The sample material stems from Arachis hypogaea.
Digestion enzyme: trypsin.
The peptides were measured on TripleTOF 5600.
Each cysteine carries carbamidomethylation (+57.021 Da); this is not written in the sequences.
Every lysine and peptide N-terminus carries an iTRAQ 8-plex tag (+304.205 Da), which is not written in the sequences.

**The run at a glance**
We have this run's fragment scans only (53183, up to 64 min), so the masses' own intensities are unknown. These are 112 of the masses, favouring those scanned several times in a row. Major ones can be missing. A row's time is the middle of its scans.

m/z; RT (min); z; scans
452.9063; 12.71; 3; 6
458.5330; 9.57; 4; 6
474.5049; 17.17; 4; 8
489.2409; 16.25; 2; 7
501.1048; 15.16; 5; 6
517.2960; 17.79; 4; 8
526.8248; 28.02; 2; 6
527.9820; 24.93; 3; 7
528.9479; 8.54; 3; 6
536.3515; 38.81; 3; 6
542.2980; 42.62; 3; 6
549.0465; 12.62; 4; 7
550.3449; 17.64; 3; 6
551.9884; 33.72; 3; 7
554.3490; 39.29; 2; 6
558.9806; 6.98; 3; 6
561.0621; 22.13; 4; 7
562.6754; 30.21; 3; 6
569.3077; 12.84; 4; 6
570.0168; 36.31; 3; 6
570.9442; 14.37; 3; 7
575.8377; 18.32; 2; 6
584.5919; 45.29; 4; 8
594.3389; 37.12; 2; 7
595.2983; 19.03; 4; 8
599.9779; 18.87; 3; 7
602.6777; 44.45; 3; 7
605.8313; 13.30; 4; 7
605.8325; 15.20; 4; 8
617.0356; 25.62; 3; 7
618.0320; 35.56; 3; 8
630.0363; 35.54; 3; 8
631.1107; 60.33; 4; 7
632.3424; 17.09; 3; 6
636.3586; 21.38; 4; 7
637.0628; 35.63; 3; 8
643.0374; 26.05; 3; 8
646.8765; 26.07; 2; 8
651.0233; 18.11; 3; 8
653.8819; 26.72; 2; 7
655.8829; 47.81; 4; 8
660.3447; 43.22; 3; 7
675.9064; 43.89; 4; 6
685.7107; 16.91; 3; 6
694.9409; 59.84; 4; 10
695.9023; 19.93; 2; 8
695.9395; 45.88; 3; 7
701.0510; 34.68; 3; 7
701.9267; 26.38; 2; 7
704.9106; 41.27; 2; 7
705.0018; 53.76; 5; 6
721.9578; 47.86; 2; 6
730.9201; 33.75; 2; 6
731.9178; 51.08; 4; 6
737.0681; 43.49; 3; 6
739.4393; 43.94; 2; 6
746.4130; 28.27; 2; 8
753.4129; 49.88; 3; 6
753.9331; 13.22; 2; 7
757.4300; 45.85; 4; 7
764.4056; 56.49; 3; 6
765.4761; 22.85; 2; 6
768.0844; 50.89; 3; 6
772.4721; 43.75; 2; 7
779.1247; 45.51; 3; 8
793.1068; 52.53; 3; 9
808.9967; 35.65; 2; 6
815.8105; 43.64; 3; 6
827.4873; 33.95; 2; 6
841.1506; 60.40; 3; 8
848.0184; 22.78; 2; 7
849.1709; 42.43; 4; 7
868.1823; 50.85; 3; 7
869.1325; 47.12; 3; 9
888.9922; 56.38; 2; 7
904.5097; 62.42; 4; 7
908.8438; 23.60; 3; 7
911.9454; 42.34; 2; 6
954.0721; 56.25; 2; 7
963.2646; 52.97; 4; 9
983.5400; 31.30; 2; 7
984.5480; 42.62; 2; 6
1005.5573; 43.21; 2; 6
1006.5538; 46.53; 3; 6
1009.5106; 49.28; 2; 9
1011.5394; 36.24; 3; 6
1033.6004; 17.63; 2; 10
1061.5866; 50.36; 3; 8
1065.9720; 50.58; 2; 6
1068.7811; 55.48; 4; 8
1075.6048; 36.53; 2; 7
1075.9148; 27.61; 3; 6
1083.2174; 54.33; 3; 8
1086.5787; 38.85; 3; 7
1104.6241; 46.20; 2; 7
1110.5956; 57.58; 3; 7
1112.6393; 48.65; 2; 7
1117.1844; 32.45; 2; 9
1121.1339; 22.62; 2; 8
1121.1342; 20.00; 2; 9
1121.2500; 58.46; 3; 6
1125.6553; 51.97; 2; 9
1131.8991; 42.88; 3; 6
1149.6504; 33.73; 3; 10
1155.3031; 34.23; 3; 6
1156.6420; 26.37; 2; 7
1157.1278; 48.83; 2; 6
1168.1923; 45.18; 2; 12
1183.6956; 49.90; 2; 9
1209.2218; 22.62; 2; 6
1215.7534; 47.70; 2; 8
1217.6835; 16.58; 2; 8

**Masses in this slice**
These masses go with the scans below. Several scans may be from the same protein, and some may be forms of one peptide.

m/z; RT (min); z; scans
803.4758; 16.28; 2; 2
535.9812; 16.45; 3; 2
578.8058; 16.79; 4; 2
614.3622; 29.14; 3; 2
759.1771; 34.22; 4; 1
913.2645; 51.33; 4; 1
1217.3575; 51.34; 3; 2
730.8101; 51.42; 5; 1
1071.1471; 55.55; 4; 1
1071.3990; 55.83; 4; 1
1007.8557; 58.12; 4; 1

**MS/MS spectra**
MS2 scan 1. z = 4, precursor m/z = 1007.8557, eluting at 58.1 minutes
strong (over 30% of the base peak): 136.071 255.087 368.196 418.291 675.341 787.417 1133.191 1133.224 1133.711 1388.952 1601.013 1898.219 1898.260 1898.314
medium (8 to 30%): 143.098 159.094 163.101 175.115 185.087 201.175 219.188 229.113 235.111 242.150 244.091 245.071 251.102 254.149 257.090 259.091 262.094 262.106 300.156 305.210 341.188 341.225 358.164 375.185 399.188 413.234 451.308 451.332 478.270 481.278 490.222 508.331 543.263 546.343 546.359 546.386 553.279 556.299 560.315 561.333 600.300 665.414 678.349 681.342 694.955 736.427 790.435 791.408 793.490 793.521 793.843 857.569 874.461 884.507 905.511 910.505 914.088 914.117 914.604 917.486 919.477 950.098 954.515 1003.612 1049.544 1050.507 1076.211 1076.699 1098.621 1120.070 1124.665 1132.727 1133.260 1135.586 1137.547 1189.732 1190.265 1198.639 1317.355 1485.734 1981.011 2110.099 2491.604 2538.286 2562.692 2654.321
Annotation: 262.106: y_2; 375.185: y_3; 787.417: y_7; 874.461: y_8; 418.291: b_1; 546.359: b_2; 694.955: b_7²⁺; 1601.013: b_9; 914.088: b_11²⁺; 1898.219: b_12; 1133.191: b_16²⁺; 1189.732: b_17²⁺; 244.091: y_2-H2O; 358.164: y_3-NH3; 1124.665: b_16-NH3²⁺; 254.149: int. PGV; 300.156: int. PTT; 368.196: int. PGVN; 481.278: int. PGVNI
Best candidate: IQPSILKPDIIAPGVNILAAYSLGTSPTTLLQD (highly likely, 90%)

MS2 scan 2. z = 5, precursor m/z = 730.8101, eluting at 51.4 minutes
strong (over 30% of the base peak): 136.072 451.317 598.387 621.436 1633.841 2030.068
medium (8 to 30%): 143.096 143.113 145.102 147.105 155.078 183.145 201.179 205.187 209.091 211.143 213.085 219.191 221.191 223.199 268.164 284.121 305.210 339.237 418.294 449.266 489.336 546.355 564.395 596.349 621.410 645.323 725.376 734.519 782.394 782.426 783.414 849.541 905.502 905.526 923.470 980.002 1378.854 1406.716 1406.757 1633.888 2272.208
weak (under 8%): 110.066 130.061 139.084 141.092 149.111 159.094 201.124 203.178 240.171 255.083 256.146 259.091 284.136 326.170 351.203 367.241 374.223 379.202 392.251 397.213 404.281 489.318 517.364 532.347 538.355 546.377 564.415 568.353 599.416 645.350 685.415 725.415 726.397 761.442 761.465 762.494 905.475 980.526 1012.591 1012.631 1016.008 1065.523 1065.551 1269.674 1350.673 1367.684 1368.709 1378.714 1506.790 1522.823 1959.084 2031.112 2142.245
Annotation: 451.317: y_1; 564.395: y_2; 734.519: y_4; 849.541: y_5; 1012.591: y_6; 418.294: b_1; 489.336: b_2; 546.355: b_3; 905.502: b_6; 1406.716: b_11; 1633.841: b_13; 923.470: b_15²⁺; 980.002: b_16²⁺; 2030.068: b_17; 1506.790: b_26-NH3²⁺; 1378.714: a_11; 268.164: int. PGL; 326.170: int. PDL; 397.213: int. PDLA; 645.323: int. PGLVYD
Best candidate: LAGPFDYGSGHVQPDLAIEPGLVYDIGLK (almost certain, 99%)

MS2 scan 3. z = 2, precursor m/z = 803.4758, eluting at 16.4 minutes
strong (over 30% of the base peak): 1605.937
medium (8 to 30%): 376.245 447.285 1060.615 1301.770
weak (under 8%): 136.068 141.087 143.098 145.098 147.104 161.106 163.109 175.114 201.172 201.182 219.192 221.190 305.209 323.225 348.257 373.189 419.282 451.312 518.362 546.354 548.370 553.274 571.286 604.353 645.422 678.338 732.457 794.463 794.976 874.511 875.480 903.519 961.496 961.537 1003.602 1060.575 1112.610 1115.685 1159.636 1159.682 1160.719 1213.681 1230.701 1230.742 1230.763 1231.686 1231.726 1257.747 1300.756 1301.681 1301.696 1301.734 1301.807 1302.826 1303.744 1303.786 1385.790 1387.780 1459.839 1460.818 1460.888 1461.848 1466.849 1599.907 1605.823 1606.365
Annotation: 604.353: y_5; 961.496: y_9; 1060.575: y_10; 1159.636: y_11; 1230.701: y_12; 376.245: b_1; 447.285: b_2; 546.354: b_3; 645.422: b_4; 732.457: b_5; 903.519: b_7; 1115.685: b_9; 1303.744: b_11; 373.189: y_3-NH3; 348.257: a_1; 518.362: a_3; 794.463: prec-H2O²⁺
Best candidate: AAVVSGNVLTSQR (almost certain, 99%)

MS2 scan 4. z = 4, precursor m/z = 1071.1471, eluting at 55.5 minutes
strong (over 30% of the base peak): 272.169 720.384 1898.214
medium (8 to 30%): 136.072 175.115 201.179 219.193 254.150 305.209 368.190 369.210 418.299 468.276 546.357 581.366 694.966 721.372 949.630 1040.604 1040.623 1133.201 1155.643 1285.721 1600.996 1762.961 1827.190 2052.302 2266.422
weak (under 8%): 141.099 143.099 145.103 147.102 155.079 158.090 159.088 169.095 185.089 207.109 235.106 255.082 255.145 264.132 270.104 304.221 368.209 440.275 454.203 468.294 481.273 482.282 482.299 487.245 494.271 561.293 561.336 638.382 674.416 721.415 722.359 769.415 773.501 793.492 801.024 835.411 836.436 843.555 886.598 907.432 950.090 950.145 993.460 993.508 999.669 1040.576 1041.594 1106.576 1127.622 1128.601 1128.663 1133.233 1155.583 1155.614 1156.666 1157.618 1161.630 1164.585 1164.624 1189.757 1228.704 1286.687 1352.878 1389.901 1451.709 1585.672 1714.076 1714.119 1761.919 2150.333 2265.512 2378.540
Against scan 1, the neutral mass is about 253.17 Da heavier. Shared peaks include scan 1's b_1, b_2, b_7²⁺, b_9, b_12, b_16²⁺ and b_17²⁺. Moved by the same mass: scan 1's y_7 to 1040.576 (y_9 here), y_8 to 1127.622 (y_10 here).
Annotation: 272.169: y_2; 1040.576: y_9; 1127.622: y_10; 418.299: b_1; 546.357: b_2; 694.966: b_7²⁺; 1600.996: b_9; 1714.076: b_10; 1827.190: b_11; 1898.214: b_12; 2052.302: b_14; 1133.201: b_16²⁺; 1189.757: b_17²⁺; 158.090: y_1-NH3; 255.145: y_2-NH3; 254.150: int. PGV
Best candidate: IQPSILKPDIIAPGVNILAAYSLGTSPTTLLQDPR (highly likely, 90%)

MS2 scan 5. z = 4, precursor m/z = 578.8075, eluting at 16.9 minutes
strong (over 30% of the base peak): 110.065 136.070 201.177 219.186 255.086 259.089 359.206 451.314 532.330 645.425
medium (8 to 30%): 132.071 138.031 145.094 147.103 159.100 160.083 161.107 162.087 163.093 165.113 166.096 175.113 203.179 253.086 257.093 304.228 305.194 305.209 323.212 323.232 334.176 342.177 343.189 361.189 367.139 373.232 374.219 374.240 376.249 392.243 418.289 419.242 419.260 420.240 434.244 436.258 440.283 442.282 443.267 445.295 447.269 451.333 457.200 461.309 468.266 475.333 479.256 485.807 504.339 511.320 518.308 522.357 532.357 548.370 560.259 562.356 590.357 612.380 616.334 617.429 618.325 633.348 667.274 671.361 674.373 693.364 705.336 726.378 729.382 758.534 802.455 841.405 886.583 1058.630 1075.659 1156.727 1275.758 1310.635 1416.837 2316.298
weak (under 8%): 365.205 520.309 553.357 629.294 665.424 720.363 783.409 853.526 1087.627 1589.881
Annotation: 451.314: y_1; 522.357: y_2; 305.194: y_3²⁺; 618.325: y_8²⁺; 841.405: y_12²⁺; 418.289: b_1; 373.232: b_4²⁺; 720.363: b_10²⁺
Best candidate: IRGNQGM(+15.99)SM(+15.99)QYTSAK (about even, 55%); alternatively INQDTDRDFFM(+15.99)SAK (less likely, 10%)
The evidence is split between these peptides.

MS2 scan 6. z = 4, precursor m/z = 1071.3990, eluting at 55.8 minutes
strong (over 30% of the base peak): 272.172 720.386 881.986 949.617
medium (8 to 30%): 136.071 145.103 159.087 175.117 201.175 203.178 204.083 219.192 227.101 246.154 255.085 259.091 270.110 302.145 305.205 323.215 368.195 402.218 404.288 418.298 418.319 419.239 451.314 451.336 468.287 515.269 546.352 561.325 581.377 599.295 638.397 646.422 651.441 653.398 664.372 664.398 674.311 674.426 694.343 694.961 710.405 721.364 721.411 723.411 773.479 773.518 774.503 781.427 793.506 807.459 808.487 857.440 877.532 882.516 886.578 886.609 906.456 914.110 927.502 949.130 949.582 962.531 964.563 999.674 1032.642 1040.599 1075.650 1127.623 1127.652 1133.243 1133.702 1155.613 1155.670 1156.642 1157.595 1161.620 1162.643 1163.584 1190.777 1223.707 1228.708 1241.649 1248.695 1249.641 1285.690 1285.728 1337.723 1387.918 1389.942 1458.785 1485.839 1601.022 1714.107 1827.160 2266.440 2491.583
Annotation: 175.117: y_1; 272.172: y_2; 1127.623: y_10; 1285.690: y_12; 418.298: b_1; 546.352: b_2; 694.961: b_7²⁺; 1827.160: b_11; 949.617: b_12²⁺; 2491.583: b_18; 723.411: y_6-H2O
Best candidate: IQPSILKPDIIAPGVNILAAYSLGTSPTTLLQDPR isolated at M+1 (about even, 60%); alternatively IQPSILKPDIIAPGVN(+0.98)ILAAYSLGTSPTTLLQDPR (less likely, 25%)
Deamidation and a 13C precursor both add about 1 Da.

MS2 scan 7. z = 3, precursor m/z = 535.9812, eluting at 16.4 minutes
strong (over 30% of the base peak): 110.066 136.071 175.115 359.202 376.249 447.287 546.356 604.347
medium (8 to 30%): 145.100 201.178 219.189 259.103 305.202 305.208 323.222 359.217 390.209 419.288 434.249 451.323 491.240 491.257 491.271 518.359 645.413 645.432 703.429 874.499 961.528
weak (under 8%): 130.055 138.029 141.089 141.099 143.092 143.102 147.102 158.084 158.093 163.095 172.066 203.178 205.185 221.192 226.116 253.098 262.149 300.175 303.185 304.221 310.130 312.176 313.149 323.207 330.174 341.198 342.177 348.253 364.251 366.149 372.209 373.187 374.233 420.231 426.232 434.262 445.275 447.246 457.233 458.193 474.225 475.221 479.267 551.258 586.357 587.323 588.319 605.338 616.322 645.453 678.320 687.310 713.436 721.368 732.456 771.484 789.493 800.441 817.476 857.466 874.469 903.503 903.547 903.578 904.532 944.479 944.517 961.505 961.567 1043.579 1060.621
The same neutral mass as scan 3, in a different charge state and at about the same time. Shared peaks include that scan's b_1, b_2, b_3, b_5, y_5 and y_9.
Annotation: 390.209: y_3; 491.257: y_4; 604.347: y_5; 874.469: y_8; 961.505: y_9; 376.249: b_1; 447.287: b_2; 546.356: b_3; 732.456: b_5; 158.093: y_1-NH3; 373.187: y_3-NH3; 474.225: y_4-NH3; 944.479: y_9-NH3; 348.253: a_1; 419.288: a_2; 518.359: a_3; 259.103: int. SGN
Best candidate: AAVVSGNVLTSQR (almost certain, 99%)

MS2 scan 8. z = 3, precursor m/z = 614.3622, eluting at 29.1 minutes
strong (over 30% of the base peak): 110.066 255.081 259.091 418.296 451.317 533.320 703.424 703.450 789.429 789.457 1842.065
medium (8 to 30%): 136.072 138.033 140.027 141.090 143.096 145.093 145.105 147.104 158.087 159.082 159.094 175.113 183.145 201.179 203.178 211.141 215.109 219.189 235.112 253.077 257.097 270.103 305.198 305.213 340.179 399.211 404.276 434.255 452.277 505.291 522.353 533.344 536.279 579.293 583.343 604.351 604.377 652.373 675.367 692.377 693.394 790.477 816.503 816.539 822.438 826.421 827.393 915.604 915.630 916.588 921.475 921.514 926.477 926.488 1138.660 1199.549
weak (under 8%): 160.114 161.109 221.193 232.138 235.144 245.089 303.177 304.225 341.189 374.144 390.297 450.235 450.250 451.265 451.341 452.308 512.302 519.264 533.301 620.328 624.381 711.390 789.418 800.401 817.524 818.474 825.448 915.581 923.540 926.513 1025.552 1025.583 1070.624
Annotation: 232.138: y_2; 303.177: y_3; 450.250: y_4; 579.293: y_5; 692.377: y_6; 789.429: y_7; 926.488: y_8; 1025.552: y_9; 418.296: b_1; 533.320: b_2; 604.351: b_3; 703.424: b_4; 816.503: b_5; 915.581: b_6; 825.448: b_13-NH3²⁺; 390.297: a_1; 305.213: whole tag
Best candidate: IN(+0.98)AVIVHPLEFAGR (almost certain, 99%)

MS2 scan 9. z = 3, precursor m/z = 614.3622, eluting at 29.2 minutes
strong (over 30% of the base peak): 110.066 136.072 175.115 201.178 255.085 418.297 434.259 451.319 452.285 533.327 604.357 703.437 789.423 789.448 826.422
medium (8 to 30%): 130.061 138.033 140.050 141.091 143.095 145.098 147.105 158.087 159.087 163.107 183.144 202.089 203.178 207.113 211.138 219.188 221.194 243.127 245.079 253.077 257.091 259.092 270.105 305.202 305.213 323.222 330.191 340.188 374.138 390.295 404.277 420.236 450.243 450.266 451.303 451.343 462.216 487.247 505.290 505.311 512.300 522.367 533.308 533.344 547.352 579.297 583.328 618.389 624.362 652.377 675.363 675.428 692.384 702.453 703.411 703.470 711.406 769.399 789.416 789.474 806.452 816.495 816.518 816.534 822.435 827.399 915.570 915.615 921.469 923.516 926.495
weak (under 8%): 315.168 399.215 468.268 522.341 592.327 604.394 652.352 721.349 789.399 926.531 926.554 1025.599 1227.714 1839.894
The same precursor as scan 8 and at about the same time. The peaks in common include scan 8's b_4, b_5, b_6, y_4, y_5, y_6, y_7 and y_8.
Annotation: 450.243: y_4; 579.297: y_5; 692.384: y_6; 789.423: y_7; 926.495: y_8; 418.297: b_1; 533.327: b_2; 604.357: b_3; 703.437: b_4; 816.518: b_5; 915.570: b_6; 390.295: a_1; 340.188: int. PLE; 305.213: whole tag
Best candidate: IN(+0.98)AVIVHPLEFAGR (almost certain, 99%)

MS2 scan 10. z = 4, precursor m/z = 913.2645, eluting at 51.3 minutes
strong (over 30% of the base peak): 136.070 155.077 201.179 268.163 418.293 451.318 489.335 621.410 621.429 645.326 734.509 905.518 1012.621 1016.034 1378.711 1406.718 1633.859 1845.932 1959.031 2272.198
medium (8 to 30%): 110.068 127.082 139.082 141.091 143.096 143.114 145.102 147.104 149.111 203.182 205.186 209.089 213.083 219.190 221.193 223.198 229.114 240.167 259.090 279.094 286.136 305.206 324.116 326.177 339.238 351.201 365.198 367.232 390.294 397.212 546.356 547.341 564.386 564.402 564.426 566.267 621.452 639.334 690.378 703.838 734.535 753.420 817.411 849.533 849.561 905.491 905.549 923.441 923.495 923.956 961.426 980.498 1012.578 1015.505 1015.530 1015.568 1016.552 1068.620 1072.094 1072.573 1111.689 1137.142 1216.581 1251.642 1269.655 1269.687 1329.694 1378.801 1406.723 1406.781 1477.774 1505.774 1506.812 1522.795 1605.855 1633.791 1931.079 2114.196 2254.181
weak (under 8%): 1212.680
Same neutral mass as scan 2, at another charge and at about the same time. The peaks in common include scan 2's b_6, b_11, b_13, y_1, y_2, y_4, y_5 and y_6.
Annotation: 451.318: y_1; 564.402: y_2; 621.429: y_3; 734.509: y_4; 849.533: y_5; 1012.578: y_6; 1111.689: y_7; 1378.801: y_10; 418.293: b_1; 489.335: b_2; 546.356: b_3; 905.491: b_6; 1269.655: b_10; 1406.718: b_11; 1505.774: b_12; 1633.859: b_13; 817.411: b_13²⁺; 1845.932: b_15; 923.441: b_15²⁺; 1015.530: b_17²⁺; 2272.198: b_19; 547.341: y_7-H2O²⁺; 1251.642: b_10-H2O; 2254.181: b_19-H2O; 390.294: a_1; 1378.711: a_11; 1477.774: a_12; 268.163: int. PGL; 367.232: int. PGLV; 397.212: int. PDLA; 639.334: int. PDLAIE; 645.326: int. PGLVYD; 1016.034: b_17²⁺ 13C
Best candidate: LAGPFDYGSGHVQPDLAIEPGLVYDIGLK (almost certain, 99%)

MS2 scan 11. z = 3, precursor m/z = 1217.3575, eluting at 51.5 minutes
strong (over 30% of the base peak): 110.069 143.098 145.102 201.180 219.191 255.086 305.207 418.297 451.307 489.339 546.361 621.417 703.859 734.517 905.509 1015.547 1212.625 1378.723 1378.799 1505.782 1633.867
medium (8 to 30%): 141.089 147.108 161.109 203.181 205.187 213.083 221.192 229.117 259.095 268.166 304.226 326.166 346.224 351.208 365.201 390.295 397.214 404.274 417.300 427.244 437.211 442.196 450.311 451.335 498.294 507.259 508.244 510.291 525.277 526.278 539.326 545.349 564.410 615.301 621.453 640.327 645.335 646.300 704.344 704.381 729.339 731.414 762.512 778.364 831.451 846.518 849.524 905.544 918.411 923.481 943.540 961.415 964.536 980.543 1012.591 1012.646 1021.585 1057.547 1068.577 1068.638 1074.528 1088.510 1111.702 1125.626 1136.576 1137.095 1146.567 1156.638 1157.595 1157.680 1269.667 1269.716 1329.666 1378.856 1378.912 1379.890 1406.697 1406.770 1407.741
The same neutral mass as scan 10, in a different charge state and at about the same time. Recurring here: that scan's b_12, b_13, y_2, y_3, y_4, y_5, y_6 and y_10.
Annotation: 564.410: y_2; 621.417: y_3; 734.517: y_4; 849.524: y_5; 1012.591: y_6; 1378.799: y_10; 846.518: y_13²⁺; 418.297: b_1; 489.339: b_2; 546.361: b_3; 905.509: b_6; 1068.577: b_7; 1212.625: b_9; 1269.667: b_10; 1406.697: b_11; 703.859: b_11²⁺; 1505.782: b_12; 1633.867: b_13; 1136.576: b_19²⁺; 498.294: y_6-NH3²⁺; 390.295: a_1; 268.166: int. PGL; 397.214: int. PDLA; 510.291: int. PDLAI; 110.069: immonium H
Best candidate: LAGPFDYGSGHVQPDLAIEPGLVYDIGLK (almost certain, 99%)

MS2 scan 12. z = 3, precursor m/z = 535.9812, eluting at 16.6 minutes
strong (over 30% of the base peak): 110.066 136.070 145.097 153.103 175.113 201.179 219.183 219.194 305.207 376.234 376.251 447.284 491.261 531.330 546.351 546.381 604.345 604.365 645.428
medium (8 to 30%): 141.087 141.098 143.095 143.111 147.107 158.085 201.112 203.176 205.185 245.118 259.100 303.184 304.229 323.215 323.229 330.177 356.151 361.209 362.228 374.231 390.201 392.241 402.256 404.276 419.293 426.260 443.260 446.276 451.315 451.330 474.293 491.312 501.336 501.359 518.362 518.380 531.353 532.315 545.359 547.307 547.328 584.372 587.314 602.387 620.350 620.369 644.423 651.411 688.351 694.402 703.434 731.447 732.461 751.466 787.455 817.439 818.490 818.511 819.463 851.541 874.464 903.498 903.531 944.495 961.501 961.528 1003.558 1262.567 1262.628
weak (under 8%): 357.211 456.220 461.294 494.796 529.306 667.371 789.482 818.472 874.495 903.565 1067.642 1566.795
The same precursor as scan 7 and at about the same time. Recurring here: scan 7's b_1, b_2, b_3, b_5, y_4, y_5, y_8 and y_9.
Annotation: 491.261: y_4; 604.345: y_5; 817.439: y_7; 874.464: y_8; 961.501: y_9; 376.251: b_1; 447.284: b_2; 546.351: b_3; 645.428: b_4; 732.461: b_5; 789.482: b_6; 903.531: b_7; 587.314: y_5-NH3; 944.495: y_9-NH3; 419.293: a_2; 518.362: a_3
Best candidate: AAVVSGNVLTSQR (almost certain, 99%)

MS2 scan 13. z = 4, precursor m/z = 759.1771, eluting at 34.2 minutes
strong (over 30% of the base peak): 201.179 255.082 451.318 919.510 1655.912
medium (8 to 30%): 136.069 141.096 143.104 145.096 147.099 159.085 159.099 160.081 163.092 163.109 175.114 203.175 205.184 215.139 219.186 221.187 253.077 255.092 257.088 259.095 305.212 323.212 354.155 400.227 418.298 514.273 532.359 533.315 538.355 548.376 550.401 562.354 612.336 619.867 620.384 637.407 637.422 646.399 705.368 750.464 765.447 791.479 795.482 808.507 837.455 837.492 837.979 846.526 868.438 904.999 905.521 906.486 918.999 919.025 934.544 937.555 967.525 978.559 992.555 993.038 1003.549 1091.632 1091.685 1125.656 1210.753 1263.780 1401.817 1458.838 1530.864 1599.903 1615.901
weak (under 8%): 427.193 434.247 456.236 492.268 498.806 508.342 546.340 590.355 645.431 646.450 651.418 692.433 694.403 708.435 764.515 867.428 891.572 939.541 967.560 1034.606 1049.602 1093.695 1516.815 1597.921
Annotation: 451.318: y_1; 637.422: y_3; 498.806: b_3²⁺; 1125.656: b_4; 619.867: b_5²⁺; 1401.817: b_6; 1458.838: b_7; 765.447: b_8²⁺; 837.455: b_10²⁺; 918.999: b_11²⁺; 620.384: y_3-NH3; 919.510: y_6-H2O; 1655.912: b_10-H2O; 305.212: whole tag
Best candidate: KMQEIYGASGYFLEGNSVK (almost certain, 99%)

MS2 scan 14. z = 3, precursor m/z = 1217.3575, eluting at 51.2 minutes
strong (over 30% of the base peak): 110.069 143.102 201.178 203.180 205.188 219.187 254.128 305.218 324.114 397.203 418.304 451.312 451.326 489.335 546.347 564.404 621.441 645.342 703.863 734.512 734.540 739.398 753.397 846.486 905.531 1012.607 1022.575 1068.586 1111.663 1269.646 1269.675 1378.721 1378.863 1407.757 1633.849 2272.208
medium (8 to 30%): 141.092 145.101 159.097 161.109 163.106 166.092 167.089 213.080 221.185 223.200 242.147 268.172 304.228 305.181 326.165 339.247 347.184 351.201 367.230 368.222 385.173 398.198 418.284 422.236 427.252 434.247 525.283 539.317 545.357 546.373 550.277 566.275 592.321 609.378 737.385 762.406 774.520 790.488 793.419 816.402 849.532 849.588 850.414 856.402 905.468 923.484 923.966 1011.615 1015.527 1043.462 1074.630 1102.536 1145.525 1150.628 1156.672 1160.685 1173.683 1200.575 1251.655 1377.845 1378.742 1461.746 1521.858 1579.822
Same precursor as scan 11 and at about the same time. Recurring here: that scan's b_7, b_10, b_11²⁺, b_13, y_2, y_4, y_5 and y_6.
Annotation: 451.312: y_1; 564.404: y_2; 734.512: y_4; 849.532: y_5; 1012.607: y_6; 1111.663: y_7; 846.486: y_13²⁺; 418.304: b_1; 489.335: b_2; 546.347: b_3; 790.488: b_5; 1068.586: b_7; 1269.646: b_10; 703.863: b_11²⁺; 753.397: b_12²⁺; 1633.849: b_13; 1015.527: b_17²⁺; 2272.208: b_19; 1251.655: b_10-H2O; 110.069: immonium H
Best candidate: LAGPFDYGSGHVQPDLAIEPGLVYDIGLK (almost certain, 99%)

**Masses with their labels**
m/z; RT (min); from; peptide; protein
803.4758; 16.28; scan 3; AAVVSGNVLTSQR; 5-oxoprolinase (A0A444WYV4)
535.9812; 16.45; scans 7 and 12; AAVVSGNVLTSQR; 5-oxoprolinase (A0A444WYV4)
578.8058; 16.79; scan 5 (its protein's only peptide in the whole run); IRGNQGM(+15.99)SM(+15.99)QYTSAK (uncertain); DUF3741 domain-containing protein (A0A444Z1U0), if the peptide is right (rests on one peptide)
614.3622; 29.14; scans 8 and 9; IN(+0.98)AVIVHPLEFAGR; Xaa-Pro aminopeptidase P (A0A444Z9S5)
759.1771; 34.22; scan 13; KMQEIYGASGYFLEGNSVK; Xaa-Pro aminopeptidase P (A0A444Z9S5)
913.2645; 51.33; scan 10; LAGPFDYGSGHVQPDLAIEPGLVYDIGLK; non-specific serine/threonine protein kinase (A0A444ZQI3)
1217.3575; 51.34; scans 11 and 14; LAGPFDYGSGHVQPDLAIEPGLVYDIGLK; non-specific serine/threonine protein kinase (A0A444ZQI3)
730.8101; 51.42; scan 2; LAGPFDYGSGHVQPDLAIEPGLVYDIGLK; non-specific serine/threonine protein kinase (A0A444ZQI3)
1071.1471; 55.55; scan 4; IQPSILKPDIIAPGVNILAAYSLGTSPTTLLQDPR; non-specific serine/threonine protein kinase (A0A444ZQI3)
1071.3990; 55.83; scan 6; IQPSILKPDIIAPGVNILAAYSLGTSPTTLLQDPR isolated at M+1 (uncertain); non-specific serine/threonine protein kinase (A0A444ZQI3)
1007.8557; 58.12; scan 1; IQPSILKPDIIAPGVNILAAYSLGTSPTTLLQD; non-specific serine/threonine protein kinase (A0A444ZQI3)

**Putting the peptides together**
- Scans 1, 2, 4, 6, 10, 11 and 14: 3 peptides of non-specific serine/threonine protein kinase (Ahy_B04g073476, A0A444ZQI3). These scans cover residues 1515-1549 and 1611-1639 of its 1773 residues.
- Scans 8, 9 and 13: 2 peptides of Xaa-Pro aminopeptidase P (Ahy_B05g079414, A0A444Z9S5). These scans cover residues 153-166 and 370-388 of its 679 residues.